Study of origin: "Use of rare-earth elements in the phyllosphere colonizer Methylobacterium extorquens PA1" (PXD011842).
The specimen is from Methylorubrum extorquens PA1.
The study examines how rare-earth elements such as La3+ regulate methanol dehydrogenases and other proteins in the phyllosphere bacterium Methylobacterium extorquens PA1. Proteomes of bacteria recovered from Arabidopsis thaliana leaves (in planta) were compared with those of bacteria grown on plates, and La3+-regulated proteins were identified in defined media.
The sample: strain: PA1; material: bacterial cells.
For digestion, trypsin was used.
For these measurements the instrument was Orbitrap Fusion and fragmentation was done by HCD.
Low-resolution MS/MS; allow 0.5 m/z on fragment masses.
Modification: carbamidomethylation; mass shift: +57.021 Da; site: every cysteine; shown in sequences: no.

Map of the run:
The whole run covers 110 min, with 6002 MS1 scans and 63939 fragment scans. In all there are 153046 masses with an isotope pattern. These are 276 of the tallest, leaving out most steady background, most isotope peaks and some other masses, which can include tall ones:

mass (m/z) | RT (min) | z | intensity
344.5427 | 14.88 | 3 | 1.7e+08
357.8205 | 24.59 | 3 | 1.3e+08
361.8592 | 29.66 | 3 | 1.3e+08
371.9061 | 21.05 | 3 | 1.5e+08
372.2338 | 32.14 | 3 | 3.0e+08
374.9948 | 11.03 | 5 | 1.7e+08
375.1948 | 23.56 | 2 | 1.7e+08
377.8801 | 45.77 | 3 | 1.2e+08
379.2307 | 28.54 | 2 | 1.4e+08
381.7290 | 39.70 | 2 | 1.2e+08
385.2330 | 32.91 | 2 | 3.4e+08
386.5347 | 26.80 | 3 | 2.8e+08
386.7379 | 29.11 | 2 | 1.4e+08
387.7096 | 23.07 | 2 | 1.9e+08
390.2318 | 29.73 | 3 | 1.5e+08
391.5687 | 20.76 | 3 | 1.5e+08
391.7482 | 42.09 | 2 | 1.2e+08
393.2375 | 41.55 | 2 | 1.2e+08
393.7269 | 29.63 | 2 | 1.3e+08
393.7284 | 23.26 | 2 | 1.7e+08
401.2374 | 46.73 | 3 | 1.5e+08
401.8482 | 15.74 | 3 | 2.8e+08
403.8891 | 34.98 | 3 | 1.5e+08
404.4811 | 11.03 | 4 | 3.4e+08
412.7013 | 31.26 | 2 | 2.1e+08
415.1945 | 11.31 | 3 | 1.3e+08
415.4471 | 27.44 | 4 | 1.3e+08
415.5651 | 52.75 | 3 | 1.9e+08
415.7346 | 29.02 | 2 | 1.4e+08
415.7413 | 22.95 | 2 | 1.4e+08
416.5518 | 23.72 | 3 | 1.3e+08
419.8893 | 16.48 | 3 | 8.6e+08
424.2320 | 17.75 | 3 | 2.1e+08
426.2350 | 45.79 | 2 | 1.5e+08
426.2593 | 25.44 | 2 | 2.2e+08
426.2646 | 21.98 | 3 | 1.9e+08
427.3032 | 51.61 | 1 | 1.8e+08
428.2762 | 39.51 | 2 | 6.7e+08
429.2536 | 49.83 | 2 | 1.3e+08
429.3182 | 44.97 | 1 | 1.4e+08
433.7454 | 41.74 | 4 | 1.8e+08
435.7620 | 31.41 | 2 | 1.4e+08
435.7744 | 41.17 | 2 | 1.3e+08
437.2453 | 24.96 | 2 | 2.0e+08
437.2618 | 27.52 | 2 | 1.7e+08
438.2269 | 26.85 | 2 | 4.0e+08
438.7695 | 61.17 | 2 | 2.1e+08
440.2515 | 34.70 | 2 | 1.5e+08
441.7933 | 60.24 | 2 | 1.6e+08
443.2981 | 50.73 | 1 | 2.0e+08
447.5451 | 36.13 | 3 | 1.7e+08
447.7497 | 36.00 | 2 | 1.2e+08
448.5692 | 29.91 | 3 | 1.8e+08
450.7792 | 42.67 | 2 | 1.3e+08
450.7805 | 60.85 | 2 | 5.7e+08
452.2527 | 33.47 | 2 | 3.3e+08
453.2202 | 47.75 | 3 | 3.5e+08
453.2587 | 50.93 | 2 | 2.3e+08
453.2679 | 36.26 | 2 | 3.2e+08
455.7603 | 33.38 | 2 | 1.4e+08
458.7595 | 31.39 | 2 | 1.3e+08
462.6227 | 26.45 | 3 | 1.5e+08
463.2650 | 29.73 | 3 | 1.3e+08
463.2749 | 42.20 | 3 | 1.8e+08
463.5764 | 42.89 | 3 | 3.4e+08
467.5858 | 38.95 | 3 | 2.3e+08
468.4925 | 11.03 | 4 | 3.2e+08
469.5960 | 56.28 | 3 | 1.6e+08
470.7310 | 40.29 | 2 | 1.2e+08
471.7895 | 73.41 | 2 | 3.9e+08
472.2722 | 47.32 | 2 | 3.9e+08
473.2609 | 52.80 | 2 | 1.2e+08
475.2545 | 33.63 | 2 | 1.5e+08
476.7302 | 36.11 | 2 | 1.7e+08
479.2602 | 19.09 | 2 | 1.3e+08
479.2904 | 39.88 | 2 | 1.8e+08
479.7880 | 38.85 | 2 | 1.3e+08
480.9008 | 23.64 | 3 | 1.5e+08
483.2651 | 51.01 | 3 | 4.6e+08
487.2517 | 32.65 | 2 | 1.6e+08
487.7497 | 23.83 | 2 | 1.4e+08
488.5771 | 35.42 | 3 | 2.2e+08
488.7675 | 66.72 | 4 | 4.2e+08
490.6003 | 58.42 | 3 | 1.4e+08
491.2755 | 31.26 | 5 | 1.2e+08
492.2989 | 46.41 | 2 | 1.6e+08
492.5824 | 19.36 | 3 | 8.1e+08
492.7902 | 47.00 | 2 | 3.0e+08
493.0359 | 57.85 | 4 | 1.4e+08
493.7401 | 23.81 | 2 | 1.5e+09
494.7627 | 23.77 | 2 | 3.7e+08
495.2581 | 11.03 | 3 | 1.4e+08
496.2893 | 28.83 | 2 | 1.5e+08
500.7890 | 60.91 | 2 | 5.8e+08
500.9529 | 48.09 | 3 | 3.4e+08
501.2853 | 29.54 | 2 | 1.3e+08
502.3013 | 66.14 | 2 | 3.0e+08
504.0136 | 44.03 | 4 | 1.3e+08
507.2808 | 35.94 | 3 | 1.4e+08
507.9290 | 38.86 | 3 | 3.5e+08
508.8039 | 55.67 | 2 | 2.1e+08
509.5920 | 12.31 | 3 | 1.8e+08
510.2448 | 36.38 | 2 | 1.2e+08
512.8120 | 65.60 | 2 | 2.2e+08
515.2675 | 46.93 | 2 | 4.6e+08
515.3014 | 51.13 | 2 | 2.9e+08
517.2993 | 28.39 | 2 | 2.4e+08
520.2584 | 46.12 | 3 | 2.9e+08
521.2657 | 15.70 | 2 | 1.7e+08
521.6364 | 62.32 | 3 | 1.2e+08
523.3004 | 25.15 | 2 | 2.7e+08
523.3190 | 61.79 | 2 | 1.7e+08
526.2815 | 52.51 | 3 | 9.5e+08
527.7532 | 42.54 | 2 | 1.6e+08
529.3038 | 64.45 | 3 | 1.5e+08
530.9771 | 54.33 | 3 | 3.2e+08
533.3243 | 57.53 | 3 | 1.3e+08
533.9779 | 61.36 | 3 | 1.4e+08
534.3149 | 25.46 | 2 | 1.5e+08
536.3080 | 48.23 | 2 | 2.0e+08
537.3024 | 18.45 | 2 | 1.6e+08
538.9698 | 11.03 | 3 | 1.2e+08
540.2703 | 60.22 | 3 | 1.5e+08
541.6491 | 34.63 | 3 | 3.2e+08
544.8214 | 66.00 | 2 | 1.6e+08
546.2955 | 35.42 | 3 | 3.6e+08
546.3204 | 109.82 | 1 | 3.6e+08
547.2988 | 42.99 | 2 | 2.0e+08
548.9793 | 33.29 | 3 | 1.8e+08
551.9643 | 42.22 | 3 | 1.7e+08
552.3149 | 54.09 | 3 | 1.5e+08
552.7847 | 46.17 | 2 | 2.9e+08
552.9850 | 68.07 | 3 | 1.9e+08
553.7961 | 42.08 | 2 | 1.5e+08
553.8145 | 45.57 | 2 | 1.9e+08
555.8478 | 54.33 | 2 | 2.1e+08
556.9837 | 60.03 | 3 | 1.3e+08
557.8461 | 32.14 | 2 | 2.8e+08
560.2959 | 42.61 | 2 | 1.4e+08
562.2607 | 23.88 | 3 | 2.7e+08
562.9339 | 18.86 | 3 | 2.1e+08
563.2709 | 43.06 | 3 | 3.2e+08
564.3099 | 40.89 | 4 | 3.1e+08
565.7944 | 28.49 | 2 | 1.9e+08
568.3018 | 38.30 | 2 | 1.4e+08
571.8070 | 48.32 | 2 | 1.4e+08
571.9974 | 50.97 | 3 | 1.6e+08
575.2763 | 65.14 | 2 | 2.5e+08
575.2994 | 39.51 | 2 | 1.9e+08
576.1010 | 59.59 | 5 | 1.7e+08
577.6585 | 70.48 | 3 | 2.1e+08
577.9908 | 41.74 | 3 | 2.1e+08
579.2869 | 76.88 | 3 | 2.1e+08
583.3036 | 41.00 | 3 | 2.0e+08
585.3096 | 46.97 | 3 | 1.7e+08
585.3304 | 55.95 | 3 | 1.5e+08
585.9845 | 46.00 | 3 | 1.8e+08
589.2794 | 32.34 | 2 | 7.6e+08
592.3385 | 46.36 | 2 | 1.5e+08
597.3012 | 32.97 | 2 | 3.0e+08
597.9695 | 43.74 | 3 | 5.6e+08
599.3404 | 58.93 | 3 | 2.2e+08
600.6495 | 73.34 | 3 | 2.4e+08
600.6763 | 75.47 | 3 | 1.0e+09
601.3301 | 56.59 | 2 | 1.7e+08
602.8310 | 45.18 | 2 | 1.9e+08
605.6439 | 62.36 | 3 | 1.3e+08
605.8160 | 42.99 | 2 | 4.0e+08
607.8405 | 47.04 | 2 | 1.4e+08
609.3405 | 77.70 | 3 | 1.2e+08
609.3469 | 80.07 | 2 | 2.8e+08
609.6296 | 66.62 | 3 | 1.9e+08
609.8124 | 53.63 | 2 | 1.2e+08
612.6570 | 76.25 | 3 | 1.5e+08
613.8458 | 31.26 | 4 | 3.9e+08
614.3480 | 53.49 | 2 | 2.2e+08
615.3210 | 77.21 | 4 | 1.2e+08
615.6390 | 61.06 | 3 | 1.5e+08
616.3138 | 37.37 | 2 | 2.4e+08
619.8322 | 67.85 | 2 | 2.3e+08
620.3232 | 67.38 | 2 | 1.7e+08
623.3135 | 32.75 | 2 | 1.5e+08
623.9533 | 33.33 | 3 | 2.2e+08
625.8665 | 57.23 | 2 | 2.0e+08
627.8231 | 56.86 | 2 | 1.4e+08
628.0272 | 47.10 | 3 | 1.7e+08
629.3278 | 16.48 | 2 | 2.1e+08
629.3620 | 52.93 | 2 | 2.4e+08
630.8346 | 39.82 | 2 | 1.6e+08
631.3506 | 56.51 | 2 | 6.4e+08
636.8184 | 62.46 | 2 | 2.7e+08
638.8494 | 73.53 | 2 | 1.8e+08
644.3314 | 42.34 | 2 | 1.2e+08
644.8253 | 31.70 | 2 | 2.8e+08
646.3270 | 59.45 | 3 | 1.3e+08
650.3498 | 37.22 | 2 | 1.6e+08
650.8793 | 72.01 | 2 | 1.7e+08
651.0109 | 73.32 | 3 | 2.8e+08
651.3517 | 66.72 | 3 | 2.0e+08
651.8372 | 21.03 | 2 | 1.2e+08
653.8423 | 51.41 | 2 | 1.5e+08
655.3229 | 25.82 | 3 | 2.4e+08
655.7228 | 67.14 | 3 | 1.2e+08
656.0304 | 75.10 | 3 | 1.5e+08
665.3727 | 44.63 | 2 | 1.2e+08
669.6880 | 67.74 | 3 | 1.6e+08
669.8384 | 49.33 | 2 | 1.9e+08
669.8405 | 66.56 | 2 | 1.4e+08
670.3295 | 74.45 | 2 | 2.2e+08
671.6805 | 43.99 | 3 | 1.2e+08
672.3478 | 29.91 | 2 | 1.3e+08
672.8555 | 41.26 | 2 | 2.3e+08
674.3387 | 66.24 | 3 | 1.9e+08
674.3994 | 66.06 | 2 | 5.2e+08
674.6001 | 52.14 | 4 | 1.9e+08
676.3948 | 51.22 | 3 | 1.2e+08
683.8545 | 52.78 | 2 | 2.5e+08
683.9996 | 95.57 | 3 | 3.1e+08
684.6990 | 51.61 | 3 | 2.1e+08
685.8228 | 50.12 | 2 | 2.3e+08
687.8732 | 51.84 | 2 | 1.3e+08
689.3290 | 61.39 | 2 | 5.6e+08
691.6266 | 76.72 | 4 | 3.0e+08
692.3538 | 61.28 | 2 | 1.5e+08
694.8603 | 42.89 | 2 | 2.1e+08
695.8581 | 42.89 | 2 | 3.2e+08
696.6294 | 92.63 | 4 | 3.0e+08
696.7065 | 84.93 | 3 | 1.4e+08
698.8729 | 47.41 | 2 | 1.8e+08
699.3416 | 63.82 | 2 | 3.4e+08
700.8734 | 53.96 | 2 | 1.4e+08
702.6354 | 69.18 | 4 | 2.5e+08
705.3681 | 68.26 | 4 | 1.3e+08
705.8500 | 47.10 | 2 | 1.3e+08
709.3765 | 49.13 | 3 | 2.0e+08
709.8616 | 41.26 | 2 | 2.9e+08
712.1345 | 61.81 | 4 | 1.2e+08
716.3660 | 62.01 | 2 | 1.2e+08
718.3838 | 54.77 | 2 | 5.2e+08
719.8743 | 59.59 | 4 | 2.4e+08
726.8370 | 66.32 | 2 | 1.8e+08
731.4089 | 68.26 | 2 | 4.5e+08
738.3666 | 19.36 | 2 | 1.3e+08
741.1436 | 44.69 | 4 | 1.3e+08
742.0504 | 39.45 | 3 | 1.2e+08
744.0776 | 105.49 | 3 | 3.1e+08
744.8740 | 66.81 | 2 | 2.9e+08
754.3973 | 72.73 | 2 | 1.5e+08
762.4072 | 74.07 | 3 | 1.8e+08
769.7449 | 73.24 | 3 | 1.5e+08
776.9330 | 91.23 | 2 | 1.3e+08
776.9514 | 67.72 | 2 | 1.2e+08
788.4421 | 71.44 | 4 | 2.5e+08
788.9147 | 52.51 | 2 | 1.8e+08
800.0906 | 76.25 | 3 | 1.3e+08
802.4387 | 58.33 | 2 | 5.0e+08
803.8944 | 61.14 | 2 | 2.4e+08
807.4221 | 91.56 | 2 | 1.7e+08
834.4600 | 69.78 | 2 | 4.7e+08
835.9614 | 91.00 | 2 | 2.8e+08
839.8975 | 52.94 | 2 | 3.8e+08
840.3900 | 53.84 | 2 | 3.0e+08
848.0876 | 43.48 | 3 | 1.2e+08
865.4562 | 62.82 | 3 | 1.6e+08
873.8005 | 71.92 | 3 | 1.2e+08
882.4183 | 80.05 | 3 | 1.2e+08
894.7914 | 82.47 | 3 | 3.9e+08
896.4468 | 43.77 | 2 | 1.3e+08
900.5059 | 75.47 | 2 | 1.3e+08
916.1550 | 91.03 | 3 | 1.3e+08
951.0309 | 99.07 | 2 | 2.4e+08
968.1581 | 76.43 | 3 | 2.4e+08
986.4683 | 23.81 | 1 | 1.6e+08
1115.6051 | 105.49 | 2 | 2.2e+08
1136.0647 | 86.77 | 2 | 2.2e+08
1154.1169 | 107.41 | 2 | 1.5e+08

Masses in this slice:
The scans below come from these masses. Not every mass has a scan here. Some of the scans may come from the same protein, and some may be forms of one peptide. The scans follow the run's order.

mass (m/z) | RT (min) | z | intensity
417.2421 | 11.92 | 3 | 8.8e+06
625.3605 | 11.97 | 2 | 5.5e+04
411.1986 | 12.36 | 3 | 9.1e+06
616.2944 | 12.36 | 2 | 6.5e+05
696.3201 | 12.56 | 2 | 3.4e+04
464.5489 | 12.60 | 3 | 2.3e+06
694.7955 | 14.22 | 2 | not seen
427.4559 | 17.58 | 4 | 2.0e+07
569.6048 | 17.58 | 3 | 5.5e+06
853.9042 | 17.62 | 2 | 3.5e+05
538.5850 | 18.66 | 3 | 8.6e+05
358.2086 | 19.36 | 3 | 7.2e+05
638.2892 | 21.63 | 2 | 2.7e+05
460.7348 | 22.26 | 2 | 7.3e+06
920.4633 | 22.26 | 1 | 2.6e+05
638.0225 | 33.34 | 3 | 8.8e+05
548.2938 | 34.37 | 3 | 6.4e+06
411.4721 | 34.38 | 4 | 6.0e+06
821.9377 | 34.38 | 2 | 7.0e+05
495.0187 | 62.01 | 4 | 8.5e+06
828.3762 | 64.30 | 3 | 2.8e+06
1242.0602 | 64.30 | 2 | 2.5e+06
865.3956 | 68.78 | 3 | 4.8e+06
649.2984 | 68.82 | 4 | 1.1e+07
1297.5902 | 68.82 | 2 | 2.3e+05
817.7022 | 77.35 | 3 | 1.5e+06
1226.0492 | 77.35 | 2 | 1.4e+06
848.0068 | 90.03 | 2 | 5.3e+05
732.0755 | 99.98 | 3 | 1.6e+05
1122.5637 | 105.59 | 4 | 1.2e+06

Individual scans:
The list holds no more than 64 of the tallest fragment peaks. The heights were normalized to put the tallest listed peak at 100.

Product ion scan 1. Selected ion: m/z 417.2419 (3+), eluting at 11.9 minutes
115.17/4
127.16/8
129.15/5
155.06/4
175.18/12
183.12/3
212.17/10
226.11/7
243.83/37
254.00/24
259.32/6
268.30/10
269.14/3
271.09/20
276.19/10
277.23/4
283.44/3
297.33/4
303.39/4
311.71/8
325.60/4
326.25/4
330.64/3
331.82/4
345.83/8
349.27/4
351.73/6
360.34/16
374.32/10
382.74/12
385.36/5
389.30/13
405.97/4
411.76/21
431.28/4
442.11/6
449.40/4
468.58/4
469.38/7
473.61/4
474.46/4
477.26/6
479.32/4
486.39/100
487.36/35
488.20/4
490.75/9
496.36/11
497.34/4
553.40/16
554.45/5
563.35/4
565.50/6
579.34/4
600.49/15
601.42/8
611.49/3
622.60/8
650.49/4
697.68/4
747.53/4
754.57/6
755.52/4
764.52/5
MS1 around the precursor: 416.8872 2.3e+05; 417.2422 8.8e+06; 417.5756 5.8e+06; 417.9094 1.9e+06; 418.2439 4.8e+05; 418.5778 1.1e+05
Best candidate: NRPKGPNPLTR
Posterior probability: 99%
Peaks accounted for:
486.39 y4
243.83 y4^2
487.36 y4 iso1
271.09 b2
553.40 b5
600.49 y5
389.30 y3
382.74 b7^2
175.18 y1
496.36 b4
276.19 y2
268.30 b5-H2O^2
490.75 y9^2
469.38 y4-NH3
754.57 y7
764.52 b7
554.45 b5 iso1
650.49 b6
497.34 b4 iso1
431.28 b8^2
349.27 y6^2
755.52 y7 iso1

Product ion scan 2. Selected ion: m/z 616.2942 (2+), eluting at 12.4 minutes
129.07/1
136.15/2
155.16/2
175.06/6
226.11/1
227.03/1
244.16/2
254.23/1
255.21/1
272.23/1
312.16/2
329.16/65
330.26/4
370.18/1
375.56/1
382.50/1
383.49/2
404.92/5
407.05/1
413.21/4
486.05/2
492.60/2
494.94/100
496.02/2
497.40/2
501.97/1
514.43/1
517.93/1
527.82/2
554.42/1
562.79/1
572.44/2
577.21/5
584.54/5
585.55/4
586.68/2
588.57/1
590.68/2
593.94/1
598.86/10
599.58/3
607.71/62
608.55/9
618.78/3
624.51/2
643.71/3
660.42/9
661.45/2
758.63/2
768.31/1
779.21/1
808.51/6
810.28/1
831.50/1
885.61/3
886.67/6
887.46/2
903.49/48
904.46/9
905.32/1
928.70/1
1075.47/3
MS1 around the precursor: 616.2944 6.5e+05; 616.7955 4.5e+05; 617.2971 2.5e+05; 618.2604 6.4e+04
Best candidate: QDYPRQDGPR
Posterior probability: 99%
Peaks accounted for:
494.94 y8^2
329.16 y3
607.71 prec-H2O^2
903.49 b7
904.46 b7 iso1
660.42 b5
175.06 y1
808.51 y7-NH3
413.21 y7^2
136.15 Imm-Y
244.16 b2
661.45 b5 iso1

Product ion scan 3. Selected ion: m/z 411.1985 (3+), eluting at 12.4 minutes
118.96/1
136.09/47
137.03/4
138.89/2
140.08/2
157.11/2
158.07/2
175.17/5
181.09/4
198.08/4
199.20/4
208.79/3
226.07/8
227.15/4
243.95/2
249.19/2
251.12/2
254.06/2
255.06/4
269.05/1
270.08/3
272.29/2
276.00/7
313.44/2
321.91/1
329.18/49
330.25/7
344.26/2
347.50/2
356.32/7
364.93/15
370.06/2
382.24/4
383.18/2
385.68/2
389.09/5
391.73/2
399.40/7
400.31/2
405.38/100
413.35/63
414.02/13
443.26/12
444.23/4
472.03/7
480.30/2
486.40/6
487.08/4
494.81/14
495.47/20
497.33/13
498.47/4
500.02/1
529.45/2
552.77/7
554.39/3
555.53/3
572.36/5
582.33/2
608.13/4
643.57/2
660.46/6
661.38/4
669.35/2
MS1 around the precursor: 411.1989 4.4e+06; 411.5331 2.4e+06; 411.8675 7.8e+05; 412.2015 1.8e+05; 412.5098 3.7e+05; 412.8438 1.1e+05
The same neutral mass as scan 2, in a different charge state and at about the same time. Shared peaks include that scan's b5, y1, y3, y7^2 and y8^2.
Best candidate: QDYPRQDGPR
Posterior probability: 99%
Peaks accounted for:
405.38 prec-H2O^3
413.35 y7^2
329.18 y3
136.09 Imm-Y
364.93 y6^2
494.81 y8^2
443.26 b7-H2O^2
226.07 b2-H2O
660.46 b5
175.17 y1
572.36 y5
272.29 y2

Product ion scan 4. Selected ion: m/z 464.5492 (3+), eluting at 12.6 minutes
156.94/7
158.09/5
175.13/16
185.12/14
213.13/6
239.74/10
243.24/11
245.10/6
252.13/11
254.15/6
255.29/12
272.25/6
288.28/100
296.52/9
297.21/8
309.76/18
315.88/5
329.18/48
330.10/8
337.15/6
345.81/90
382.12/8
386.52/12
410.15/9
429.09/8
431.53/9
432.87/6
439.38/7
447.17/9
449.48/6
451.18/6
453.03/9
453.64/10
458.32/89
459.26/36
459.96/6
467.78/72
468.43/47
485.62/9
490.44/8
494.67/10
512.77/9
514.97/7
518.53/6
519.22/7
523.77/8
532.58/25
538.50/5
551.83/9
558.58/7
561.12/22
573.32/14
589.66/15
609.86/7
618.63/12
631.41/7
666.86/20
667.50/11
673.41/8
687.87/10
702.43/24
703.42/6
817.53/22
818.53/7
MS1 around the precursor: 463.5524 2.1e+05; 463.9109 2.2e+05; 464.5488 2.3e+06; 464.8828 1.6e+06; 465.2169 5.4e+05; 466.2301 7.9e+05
Best candidate: RRFDDEDEGPR
Posterior probability: 99%
Peaks accounted for:
288.28 b4^2
345.81 b5^2
458.32 y4
467.78 b7^2
329.18 y3
459.26 y4 iso1
532.58 b8^2
702.43 y6
561.12 b9^2
817.53 y7
175.13 y1
573.32 y5
618.63 y10^2
255.29 y2-NH3
410.15 b6^2
551.83 b9-H2O^2
818.53 y7 iso1
703.42 y6 iso1
254.15 y2-H2O
272.25 y2

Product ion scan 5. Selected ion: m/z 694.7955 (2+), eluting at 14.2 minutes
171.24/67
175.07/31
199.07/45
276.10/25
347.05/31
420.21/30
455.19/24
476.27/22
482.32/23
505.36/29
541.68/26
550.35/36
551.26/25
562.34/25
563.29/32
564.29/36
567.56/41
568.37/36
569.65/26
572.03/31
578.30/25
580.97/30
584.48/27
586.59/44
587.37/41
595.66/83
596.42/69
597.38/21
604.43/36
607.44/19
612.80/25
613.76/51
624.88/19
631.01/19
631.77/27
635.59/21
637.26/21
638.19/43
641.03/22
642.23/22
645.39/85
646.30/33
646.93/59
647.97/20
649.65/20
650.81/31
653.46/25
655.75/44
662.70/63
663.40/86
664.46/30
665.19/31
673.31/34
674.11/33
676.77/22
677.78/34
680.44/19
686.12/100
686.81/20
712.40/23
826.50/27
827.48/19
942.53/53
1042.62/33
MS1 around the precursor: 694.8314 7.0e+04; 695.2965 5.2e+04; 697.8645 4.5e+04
Best candidate: none found

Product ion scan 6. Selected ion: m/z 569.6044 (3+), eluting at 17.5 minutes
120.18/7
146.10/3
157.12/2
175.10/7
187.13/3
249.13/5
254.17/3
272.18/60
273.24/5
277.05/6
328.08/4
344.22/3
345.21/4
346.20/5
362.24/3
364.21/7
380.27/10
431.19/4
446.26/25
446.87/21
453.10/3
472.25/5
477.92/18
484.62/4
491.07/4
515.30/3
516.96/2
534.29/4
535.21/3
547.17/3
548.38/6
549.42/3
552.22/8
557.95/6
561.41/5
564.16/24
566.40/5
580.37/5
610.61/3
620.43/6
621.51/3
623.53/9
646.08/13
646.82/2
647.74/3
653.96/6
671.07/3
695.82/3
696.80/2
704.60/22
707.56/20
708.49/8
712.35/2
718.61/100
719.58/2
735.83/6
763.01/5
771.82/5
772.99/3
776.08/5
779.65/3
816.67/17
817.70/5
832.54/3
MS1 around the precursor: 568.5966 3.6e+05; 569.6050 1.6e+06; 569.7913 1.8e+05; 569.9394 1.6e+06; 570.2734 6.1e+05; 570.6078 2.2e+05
Best candidate: FEGNRPDYNRGEPR
Posterior probability: 98%
Peaks accounted for:
718.61 b12^2
272.18 y2
446.26 y7^2
477.92 y12^3
552.22 y9^2
175.10 y1
277.05 b2
249.13 a2

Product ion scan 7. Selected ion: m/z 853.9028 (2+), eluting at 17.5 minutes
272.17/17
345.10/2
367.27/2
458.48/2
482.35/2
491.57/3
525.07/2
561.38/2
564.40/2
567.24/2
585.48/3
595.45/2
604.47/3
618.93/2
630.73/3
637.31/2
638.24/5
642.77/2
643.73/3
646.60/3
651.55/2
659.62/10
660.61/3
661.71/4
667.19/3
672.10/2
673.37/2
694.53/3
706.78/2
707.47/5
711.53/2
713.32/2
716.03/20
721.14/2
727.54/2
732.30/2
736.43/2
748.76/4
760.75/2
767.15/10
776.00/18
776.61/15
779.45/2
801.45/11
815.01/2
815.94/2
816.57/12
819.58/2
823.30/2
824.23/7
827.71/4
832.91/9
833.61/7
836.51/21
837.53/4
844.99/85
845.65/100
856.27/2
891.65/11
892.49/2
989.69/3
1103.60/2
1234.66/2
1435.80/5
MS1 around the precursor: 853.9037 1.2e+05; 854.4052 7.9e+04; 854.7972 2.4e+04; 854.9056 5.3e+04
Best candidate: FEGNRPDYNRGEPR
Posterior probability: 98%
Peaks accounted for:
844.99 prec-H2O^2
716.03 y12^2
272.17 y2
816.57 b7
891.65 y7
767.15 b13^2
1435.80 b12
604.47 b5
989.69 y8-NH3
458.48 y4
892.49 y7 iso1

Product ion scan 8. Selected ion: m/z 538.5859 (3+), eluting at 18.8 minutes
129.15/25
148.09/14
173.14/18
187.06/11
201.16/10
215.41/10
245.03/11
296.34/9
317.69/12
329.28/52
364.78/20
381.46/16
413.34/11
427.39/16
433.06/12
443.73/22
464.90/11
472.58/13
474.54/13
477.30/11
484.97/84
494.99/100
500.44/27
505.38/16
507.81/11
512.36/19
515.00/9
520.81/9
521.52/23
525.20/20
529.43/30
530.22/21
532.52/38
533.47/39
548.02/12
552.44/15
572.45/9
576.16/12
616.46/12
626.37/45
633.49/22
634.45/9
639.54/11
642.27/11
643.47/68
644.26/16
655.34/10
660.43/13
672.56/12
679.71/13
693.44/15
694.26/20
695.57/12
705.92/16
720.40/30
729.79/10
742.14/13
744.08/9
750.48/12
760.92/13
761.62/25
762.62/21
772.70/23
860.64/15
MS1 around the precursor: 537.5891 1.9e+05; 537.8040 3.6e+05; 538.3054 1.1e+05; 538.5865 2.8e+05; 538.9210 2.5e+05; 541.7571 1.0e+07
Against scan 2, the neutral mass is about 382.16 Da heavier. Shared peaks include scan 2's y3, y7^2 and y8^2. Moved by the same mass: scan 2's b2 to 626.37 (b5 here).
Best candidate: [-17.0265]-QDRQDYPRQDGPR
Posterior probability: 95%
Peaks accounted for:
494.99 y8^2
643.47 b10^2
329.28 y3
626.37 b5
532.52 prec-H2O^3
720.40 b12^2
443.73 b7^2
364.78 y6^2
552.44 y9^2
616.46 y10^2
413.34 y7^2
572.45 y5

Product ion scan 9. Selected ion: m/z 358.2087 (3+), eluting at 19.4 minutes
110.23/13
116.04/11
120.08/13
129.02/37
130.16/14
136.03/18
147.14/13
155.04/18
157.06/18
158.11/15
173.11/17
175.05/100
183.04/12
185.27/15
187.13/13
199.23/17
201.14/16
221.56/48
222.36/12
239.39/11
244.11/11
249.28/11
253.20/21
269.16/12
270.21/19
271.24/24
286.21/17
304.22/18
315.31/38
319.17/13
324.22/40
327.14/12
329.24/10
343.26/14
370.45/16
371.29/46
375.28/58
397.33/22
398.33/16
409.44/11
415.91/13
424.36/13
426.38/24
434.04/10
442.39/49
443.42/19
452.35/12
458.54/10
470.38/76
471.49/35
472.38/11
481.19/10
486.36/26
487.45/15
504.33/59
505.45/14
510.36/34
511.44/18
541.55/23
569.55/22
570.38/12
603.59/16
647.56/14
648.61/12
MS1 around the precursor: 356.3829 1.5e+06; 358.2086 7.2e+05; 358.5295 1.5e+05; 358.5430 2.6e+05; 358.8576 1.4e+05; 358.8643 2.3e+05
Best candidate: LRTVVEAER
Posterior probability: 90%
Peaks accounted for:
175.05 y1
470.38 b4
504.33 y4
375.28 y3
371.29 b3
270.21 b2
304.22 y2
286.21 y2-H2O
505.45 y4 iso1

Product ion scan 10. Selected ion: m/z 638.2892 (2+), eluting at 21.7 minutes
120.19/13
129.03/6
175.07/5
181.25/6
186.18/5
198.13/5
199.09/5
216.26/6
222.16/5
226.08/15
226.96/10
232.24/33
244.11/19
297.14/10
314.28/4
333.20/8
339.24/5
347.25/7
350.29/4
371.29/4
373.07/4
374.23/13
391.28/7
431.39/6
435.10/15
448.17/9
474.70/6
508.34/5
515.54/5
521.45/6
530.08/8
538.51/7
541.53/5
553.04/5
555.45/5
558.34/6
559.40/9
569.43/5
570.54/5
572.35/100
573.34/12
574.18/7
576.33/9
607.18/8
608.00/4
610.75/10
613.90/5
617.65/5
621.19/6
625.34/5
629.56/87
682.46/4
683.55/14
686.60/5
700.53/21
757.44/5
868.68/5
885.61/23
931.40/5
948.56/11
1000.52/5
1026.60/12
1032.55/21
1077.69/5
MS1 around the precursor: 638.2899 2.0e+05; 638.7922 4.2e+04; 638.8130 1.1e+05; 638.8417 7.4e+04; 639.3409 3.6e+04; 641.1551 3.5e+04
Best candidate: QDFGQQPQDGR
Posterior probability: 99%
Peaks accounted for:
572.35 y5
629.56 prec-H2O^2
232.24 y2
885.61 y8
700.53 y6
1032.55 y9
244.11 b2
226.08 b2-H2O
120.19 Imm-F
374.23 b3-NH3
573.34 y5 iso1
1026.60 b9-H2O
576.33 b5
448.17 b4
347.25 y3
391.28 b3
558.34 b5-H2O
216.26 a2
175.07 y1
682.46 y6-H2O

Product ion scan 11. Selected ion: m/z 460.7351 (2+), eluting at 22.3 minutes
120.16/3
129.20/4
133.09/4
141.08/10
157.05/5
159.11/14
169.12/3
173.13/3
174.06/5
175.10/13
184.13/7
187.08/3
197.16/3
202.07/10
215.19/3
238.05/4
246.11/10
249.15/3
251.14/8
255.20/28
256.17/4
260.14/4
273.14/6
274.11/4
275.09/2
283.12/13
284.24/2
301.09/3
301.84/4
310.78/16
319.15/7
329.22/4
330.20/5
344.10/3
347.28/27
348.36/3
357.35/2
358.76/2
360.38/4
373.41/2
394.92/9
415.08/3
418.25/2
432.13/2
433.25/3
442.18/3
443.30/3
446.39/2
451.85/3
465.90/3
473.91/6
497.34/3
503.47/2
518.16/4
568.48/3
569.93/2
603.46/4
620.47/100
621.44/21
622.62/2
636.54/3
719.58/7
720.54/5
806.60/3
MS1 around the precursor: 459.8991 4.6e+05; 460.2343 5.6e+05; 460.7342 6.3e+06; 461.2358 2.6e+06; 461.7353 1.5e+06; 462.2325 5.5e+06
Best candidate: GGSVCITAR
Posterior probability: 99%
Peaks accounted for:
620.47 y5
347.28 y3
621.44 y5 iso1
310.78 y5^2
283.12 b4-H2O
175.10 y1
202.07 b3
246.11 y2
394.92 y7-H2O^2
184.13 b3-H2O
174.06 a3
330.20 y3-NH3
329.22 y3-H2O
301.09 b4

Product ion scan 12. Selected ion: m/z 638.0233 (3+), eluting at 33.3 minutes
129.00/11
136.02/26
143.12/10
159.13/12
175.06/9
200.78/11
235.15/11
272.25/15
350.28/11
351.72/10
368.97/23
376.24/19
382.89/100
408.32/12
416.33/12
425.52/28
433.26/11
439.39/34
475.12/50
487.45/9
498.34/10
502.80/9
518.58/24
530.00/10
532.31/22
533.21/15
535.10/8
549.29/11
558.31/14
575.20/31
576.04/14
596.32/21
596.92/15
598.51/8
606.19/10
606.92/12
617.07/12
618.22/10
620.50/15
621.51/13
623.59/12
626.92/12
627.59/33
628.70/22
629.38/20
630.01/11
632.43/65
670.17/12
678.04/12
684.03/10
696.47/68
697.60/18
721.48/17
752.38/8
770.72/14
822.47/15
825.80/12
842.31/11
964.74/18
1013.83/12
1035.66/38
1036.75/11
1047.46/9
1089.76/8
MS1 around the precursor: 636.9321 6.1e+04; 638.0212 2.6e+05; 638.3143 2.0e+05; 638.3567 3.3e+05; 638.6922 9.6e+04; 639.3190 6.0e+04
Best candidate: IRGTAQHIADKYAQLAR
Posterior probability: 99%
Peaks accounted for:
382.89 b7^2
632.43 prec-H2O^3
475.12 b9^2
1035.66 y9
439.39 b8^2
627.59 b6
575.20 y10^2
425.52 y7^2
518.58 y9^2
532.31 b10^2
596.32 b11^2
964.74 y8
721.48 y6
558.31 y5
678.04 b12^2
1036.75 y9 iso1
487.45 y4
175.06 y1

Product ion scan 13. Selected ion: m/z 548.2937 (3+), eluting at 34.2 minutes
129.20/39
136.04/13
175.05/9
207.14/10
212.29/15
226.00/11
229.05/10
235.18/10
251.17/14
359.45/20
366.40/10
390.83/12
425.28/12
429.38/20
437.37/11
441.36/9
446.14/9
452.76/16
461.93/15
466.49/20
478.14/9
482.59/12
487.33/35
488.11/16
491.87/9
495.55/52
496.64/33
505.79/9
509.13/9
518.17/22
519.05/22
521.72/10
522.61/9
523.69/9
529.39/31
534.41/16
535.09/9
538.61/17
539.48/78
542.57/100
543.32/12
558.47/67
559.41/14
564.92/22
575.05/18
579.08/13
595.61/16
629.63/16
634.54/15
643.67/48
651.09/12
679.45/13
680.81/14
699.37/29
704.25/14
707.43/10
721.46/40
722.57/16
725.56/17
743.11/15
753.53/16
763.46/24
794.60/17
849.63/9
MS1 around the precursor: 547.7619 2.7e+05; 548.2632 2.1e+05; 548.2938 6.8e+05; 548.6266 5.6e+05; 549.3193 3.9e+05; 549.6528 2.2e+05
Relative to scan 12, this peptide measures about 269.19 Da lighter. Shared peaks include scan 12's y4, y5, y6 and y10^2. Shifted by that mass, divided by the ion's charge: scan 12's b11^2 to 461.93 (b9^2 here), b12^2 to 543.32 (b10^2 here).
Best candidate: GTAQHIADKYAQLAR
Posterior probability: 99%
Peaks accounted for:
542.57 prec-H2O^3
558.47 y5
495.55 b5
643.67 y11^2
721.46 y6
487.33 y4
529.39 y14^3
359.45 y3
575.05 y10^2
794.60 b8
722.57 y6 iso1
743.11 y13^2
461.93 b9^2
212.29 b3-H2O
559.41 y5 iso1
136.04 Imm-Y
579.08 b11^2
679.45 b7
543.32 b10^2
707.43 y12^2
849.63 y7

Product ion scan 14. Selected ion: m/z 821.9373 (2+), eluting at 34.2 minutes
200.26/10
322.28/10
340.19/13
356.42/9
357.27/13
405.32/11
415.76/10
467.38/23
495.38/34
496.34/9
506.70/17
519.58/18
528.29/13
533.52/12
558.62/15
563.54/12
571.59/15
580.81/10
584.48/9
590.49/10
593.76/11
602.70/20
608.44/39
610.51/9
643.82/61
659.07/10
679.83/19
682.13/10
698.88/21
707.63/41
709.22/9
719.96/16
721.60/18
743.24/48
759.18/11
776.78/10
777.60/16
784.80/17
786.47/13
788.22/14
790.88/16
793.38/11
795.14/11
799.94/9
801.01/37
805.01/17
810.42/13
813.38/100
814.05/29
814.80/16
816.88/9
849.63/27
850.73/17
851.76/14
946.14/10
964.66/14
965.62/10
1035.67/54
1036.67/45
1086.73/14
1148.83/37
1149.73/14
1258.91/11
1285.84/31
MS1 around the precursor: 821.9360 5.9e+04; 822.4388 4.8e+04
The same neutral mass as scan 13, at another charge and at about the same time. Shared peaks include that scan's b5, y6, y7, y11^2, y12^2 and y13^2.
Best candidate: GTAQHIADKYAQLAR
Posterior probability: 99%
Peaks accounted for:
813.38 prec-H2O^2
643.82 y11^2
1035.67 y9
743.24 y13^2
1036.67 y9 iso1
707.63 y12^2
608.44 b6
1148.83 y10
495.38 b5
1285.84 y11
849.63 y7
467.38 a5
721.60 y6
850.73 y7 iso1
1149.73 y10 iso1
964.66 y8
590.49 b6-H2O
965.62 y8 iso1
496.34 b5 iso1

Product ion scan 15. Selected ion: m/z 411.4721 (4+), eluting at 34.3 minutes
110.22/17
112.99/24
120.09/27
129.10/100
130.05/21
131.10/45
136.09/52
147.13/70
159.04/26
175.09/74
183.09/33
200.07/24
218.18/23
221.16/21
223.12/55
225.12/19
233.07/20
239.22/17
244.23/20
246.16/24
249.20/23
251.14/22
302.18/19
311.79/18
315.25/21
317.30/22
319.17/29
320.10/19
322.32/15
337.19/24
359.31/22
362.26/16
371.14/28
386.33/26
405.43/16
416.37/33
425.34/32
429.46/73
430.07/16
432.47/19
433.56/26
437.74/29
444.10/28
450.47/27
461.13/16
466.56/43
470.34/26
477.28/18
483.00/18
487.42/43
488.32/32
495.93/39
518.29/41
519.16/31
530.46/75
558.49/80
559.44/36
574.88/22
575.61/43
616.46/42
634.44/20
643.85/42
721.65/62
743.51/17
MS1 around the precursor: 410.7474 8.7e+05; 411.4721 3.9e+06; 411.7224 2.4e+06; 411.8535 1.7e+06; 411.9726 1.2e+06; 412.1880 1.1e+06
Same neutral mass as scan 13, in a different charge state and at about the same time. Shared peaks include scan 13's y3, y4, y5, y6, y10^2 and y11^2.
Best candidate: GTAQHIADKYAQLAR
Posterior probability: 99%
Peaks accounted for:
558.49 y5
175.09 y1
721.65 y6
136.09 Imm-Y
131.10 a2
487.42 y4
643.85 y11^2
518.29 y9^2
495.93 y13^3
559.44 y5 iso1
425.34 y7^2
470.34 y4-NH3
159.04 b2
246.16 y2
574.88 y10^2
359.31 y3
483.00 y8^2
477.28 b5-H2O
110.22 Imm-H

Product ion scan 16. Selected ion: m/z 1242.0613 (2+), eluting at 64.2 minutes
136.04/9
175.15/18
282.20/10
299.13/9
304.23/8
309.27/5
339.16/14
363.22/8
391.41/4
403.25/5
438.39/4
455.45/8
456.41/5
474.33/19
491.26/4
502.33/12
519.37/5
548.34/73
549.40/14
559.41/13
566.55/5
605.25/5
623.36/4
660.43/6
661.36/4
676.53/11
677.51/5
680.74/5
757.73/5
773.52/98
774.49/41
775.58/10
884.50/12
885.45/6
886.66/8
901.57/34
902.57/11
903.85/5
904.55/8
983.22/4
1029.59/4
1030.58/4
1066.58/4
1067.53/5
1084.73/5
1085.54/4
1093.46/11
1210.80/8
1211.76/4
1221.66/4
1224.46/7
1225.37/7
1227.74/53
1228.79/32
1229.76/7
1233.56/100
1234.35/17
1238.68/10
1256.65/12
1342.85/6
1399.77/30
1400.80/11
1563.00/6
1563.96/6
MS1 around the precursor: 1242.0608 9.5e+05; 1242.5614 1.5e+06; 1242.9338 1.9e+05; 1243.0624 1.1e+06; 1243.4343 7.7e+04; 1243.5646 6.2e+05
Best candidate: QGLGYGTDEYGDPTQQPQPFER
Posterior probability: 99%
Peaks accounted for:
773.52 y6
548.34 y4
1227.74 y10
774.49 y6 iso1
901.57 y7
1228.79 y10 iso1
1399.77 y12
175.15 y1
549.40 y4 iso1
339.16 b4-NH3
559.41 b6-NH3
502.33 b5-NH3
1256.65 b12
884.50 y7-NH3
902.57 y7 iso1
676.53 y5
1093.46 y19^2
1400.80 y12 iso1
282.20 b3-NH3
1238.68 b12-H2O
136.04 Imm-Y
299.13 b3
304.23 y2
1210.80 y10-NH3
660.43 b7-NH3
1342.85 y11
885.45 y7-NH3 iso1
519.37 b5
1067.53 b10-NH3
983.22 y17^2
491.26 a5
1066.58 b10-H2O
1211.76 y10-NH3 iso1
1029.59 y8

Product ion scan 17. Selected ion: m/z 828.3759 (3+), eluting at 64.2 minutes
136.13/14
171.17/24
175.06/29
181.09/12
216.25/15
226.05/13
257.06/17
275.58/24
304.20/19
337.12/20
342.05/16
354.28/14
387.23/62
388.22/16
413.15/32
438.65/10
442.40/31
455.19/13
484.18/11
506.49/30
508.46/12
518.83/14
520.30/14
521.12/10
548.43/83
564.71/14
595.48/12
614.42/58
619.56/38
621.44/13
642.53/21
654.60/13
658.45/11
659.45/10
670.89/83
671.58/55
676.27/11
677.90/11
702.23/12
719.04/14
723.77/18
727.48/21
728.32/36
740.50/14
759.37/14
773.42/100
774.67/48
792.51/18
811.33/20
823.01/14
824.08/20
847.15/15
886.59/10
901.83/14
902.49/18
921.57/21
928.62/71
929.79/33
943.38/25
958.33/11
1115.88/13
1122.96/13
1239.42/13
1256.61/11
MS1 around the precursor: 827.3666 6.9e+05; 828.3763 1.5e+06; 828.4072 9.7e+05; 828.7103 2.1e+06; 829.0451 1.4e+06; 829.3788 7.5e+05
Same neutral mass as scan 16, at another charge and at about the same time. The peaks in common include that scan's b12, y1, y2, y4, y5 and y6.
Best candidate: QGLGYGTDEYGDPTQQPQPFER
Posterior probability: 99%
Peaks accounted for:
773.42 y6
548.43 y4
387.23 y6^2
614.42 y10^2
671.58 y11^2
175.06 y1
921.57 b9
304.20 y2
136.13 Imm-Y
719.04 b14-H2O^2
676.27 y5
658.45 y5-H2O
1256.61 b12

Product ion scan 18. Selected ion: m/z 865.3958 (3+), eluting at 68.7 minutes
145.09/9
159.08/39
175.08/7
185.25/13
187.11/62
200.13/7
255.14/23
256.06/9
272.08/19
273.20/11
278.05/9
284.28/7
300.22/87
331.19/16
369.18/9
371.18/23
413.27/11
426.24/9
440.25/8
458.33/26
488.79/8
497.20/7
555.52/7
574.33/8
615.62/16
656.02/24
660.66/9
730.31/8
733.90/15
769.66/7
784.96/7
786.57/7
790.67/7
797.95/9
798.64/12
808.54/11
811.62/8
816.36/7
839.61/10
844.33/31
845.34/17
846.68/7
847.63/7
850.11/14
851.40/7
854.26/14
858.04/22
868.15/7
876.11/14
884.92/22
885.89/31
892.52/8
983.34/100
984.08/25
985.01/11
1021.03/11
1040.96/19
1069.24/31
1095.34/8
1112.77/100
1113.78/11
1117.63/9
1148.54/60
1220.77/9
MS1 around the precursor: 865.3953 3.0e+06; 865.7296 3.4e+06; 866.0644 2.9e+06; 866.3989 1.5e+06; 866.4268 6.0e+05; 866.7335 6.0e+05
Best candidate: DALASGDPVAAENYFQHGEHYFR
Posterior probability: 90%
Peaks accounted for:
983.34 y16^2
1112.77 y19^2
300.22 b3
187.11 b2
159.08 a2
1069.24 y18^2
458.33 b5
656.02 y16^3
371.18 b4
884.92 y14^2 or b17-H2O^2
272.08 a3
1040.96 y17^2
876.11 y14-H2O^2
808.54 y6
1220.77 y9
440.25 b5-H2O
816.36 b16-H2O^2
497.20 b6-H2O
175.08 y1

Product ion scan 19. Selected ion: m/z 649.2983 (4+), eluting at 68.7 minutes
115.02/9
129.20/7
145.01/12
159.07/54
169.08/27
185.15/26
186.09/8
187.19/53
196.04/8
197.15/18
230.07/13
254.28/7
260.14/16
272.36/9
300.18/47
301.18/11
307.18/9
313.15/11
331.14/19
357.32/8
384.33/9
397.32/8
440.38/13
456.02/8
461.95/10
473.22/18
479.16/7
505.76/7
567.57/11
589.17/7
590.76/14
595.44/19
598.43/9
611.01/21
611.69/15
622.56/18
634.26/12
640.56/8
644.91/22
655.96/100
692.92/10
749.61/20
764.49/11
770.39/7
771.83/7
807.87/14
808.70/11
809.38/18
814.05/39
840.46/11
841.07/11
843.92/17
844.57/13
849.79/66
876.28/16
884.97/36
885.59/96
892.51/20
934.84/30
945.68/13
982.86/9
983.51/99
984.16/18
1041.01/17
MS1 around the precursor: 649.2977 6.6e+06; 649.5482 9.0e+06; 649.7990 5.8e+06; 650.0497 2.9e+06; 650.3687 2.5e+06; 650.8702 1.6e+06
The same neutral mass as scan 18, in a different charge state and at about the same time. Shared peaks include that scan's b2, b3 and y16^3.
Best candidate: DALASGDPVAAENYFQHGEHYFR
Posterior probability: 99%
Peaks accounted for:
655.96 y16^3
849.79 y13^2
159.07 a2
187.19 b2
300.18 b3
814.05 y12^2
884.97 y14^2
934.84 y15^2
169.08 b2-H2O
644.91 prec-H2O^4
611.01 y9^2
749.61 y11^2
622.56 y4
440.38 b5-H2O
945.68 y7
272.36 a3

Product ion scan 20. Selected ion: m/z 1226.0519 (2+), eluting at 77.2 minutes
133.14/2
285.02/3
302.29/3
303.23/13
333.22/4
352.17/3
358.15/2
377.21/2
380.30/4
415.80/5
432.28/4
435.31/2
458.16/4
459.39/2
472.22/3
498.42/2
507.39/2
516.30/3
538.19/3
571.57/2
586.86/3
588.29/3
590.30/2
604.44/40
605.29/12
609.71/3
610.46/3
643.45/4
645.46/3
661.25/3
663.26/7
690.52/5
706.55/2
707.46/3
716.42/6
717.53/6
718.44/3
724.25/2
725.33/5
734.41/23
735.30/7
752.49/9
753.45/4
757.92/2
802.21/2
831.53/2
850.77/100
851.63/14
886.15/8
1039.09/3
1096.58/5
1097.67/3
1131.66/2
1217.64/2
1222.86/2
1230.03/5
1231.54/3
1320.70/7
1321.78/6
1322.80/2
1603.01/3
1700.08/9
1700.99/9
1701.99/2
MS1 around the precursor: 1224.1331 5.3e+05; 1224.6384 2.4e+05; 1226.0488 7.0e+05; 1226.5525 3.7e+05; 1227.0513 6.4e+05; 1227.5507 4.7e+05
Best candidate: GSCATGFAPPNAPCACDIPGFGVK
Posterior probability: 90%
Peaks accounted for:
850.77 y16^2
604.44 y6
734.41 b8-H2O
303.23 y3
605.29 y6 iso1
752.49 b8
1700.99 y16 iso1
1700.08 y16
886.15 y17^2
1320.70 y12
663.26 b7-H2O
735.30 b8-H2O iso1
1321.78 y12 iso1
717.53 y7
432.28 y4-H2O
516.30 b6-H2O
718.44 y7 iso1
831.53 b9-H2O
507.39 y5
1131.66 b12
358.15 b4-H2O

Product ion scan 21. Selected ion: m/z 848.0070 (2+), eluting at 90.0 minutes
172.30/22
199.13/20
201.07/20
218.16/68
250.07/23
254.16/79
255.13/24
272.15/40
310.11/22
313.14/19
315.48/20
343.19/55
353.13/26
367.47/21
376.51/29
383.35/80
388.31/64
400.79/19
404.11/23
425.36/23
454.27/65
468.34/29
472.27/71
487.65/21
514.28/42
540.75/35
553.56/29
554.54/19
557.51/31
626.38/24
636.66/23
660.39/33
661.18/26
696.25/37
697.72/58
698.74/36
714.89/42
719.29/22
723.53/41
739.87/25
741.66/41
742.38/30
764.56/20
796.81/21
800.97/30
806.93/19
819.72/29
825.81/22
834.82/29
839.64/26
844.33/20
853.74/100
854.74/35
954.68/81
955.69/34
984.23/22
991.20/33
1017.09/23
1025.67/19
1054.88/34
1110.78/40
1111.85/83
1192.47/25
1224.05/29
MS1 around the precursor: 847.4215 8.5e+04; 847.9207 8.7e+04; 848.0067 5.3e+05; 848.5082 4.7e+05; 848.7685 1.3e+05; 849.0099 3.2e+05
Best candidate: ASLAEIGVTGVPLVGIAK
Posterior probability: 99%
Peaks accounted for:
853.74 y9
954.68 y10
254.16 b3-H2O
472.27 b5
218.16 y2
454.27 b5-H2O
388.31 y4
697.72 y7
343.19 b4
723.53 b8-H2O
741.66 b8
272.15 b3
1110.78 y12
854.74 y9 iso1
955.69 y10 iso1
1224.05 y13
796.81 y8

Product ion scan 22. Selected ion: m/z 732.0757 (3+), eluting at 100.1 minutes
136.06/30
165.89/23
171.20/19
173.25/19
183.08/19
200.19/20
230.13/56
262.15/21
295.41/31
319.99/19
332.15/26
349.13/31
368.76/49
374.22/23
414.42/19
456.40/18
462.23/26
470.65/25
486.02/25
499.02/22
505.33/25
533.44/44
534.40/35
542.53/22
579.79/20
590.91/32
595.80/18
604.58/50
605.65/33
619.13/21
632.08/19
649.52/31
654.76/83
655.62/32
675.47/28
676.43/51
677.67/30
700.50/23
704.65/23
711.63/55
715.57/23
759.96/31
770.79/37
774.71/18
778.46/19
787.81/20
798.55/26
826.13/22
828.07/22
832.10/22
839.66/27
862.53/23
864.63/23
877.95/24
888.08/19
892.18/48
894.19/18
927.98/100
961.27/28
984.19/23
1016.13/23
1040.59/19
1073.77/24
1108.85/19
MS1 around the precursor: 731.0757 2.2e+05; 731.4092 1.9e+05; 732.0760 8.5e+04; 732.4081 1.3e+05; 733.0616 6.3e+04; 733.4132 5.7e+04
Best candidate: LVLVSHTIEDAELVAAALSSR
Posterior probability: 99%
Peaks accounted for:
654.76 b12^2
604.58 y6
533.44 y5
590.91 y17^3
649.52 b6
349.13 y3
675.47 y7
462.23 y4
332.15 y3-NH3
262.15 y2
774.71 y8

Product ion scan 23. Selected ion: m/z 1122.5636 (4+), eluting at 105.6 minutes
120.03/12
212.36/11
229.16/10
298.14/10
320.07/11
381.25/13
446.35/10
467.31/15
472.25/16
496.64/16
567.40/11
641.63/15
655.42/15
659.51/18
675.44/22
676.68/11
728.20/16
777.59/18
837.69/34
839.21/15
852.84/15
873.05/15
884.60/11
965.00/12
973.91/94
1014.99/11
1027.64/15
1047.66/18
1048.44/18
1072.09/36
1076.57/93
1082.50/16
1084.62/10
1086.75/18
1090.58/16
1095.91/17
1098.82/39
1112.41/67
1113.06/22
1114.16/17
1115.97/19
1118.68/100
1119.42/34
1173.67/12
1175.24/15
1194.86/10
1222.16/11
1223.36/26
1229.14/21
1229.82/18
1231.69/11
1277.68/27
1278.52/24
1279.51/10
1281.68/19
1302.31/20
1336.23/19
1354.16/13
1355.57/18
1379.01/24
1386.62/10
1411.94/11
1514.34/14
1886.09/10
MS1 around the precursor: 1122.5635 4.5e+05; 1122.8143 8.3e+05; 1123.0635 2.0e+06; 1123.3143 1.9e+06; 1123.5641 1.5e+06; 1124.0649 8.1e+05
Best candidate: unidentified

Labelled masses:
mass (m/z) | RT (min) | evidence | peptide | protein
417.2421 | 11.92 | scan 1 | NRPKGPNPLTR | DUF4167 domain-containing protein (A0AAX3WKI0)
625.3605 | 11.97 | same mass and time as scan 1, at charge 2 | NRPKGPNPLTR | DUF4167 domain-containing protein (A0AAX3WKI0)
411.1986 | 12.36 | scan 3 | QDYPRQDGPR | DUF4167 domain-containing protein (A0AAX3WKI0)
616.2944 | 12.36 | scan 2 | QDYPRQDGPR | DUF4167 domain-containing protein (A0AAX3WKI0)
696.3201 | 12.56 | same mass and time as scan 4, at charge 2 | RRFDDEDEGPR | Uncharacterized protein (A0AAX3WN23)
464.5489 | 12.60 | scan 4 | RRFDDEDEGPR | Uncharacterized protein (A0AAX3WN23)
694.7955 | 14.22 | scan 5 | unknown | -
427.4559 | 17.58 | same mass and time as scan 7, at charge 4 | FEGNRPDYNRGEPR | DUF4167 domain-containing protein (A0AAX3WKI0)
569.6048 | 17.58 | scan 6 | FEGNRPDYNRGEPR | DUF4167 domain-containing protein (A0AAX3WKI0)
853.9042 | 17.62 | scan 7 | FEGNRPDYNRGEPR | DUF4167 domain-containing protein (A0AAX3WKI0)
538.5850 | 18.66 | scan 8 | [-17.0265]-QDRQDYPRQDGPR | DUF4167 domain-containing protein (A0AAX3WKI0)
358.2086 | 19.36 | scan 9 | LRTVVEAER | -
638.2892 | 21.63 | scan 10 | QDFGQQPQDGR | DUF4167 domain-containing protein (A0AAX3WKI0)
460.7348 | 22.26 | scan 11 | GGSVCITAR | Uncharacterized protein (A0AAX3WN23)
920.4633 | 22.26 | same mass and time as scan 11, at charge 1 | GGSVCITAR | Uncharacterized protein (A0AAX3WN23)
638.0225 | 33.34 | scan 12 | IRGTAQHIADKYAQLAR | DUF4167 domain-containing protein (A0AAX3WKI0)
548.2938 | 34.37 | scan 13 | GTAQHIADKYAQLAR | DUF4167 domain-containing protein (A0AAX3WKI0)
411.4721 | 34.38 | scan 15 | GTAQHIADKYAQLAR | DUF4167 domain-containing protein (A0AAX3WKI0)
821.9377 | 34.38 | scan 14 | GTAQHIADKYAQLAR | DUF4167 domain-containing protein (A0AAX3WKI0)
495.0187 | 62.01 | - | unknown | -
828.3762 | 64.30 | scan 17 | QGLGYGTDEYGDPTQQPQPFER | DUF4167 domain-containing protein (A0AAX3WKI0)
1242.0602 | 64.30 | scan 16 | QGLGYGTDEYGDPTQQPQPFER | DUF4167 domain-containing protein (A0AAX3WKI0)
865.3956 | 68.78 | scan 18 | DALASGDPVAAENYFQHGEHYFR | DUF4167 domain-containing protein (A0AAX3WKI0)
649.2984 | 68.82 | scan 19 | DALASGDPVAAENYFQHGEHYFR | DUF4167 domain-containing protein (A0AAX3WKI0)
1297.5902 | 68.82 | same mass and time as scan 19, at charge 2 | DALASGDPVAAENYFQHGEHYFR | DUF4167 domain-containing protein (A0AAX3WKI0)
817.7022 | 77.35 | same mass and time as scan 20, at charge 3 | GSCATGFAPPNAPCACDIPGFGVK | Uncharacterized protein (A0AAX3WN23)
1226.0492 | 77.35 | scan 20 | GSCATGFAPPNAPCACDIPGFGVK | Uncharacterized protein (A0AAX3WN23)
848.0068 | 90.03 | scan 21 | ASLAEIGVTGVPLVGIAK | uvrC
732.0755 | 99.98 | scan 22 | LVLVSHTIEDAELVAAALSSR | uvrC
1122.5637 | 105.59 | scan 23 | unknown | -

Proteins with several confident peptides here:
- Scans 1, 2, 3, 6, 7, 8, 10, 12, 13, 14, 15, 16, 17, 18 and 19: 9 peptides of DUF4167 domain-containing protein (KEC54_04780, A0AAX3WKI0, Methylorubrum extorquens). These scans cover residues 5-15, 26-65, 108-129, 167-180, 206-218 and 231-241 of its 424 residues.
- Scans 4, 11 and 20: 3 peptides of Uncharacterized protein (KEC54_11405, A0AAX3WN23, Methylorubrum extorquens). These scans cover residues 68-78 and 88-120 of its 126 residues.
- Scans 21 and 22: 2 peptides of UvrABC system protein C (uvrC, A0AAX3WAI0, Methylorubrum extorquens). These scans cover residues 355-375 and 552-569 of its 682 residues.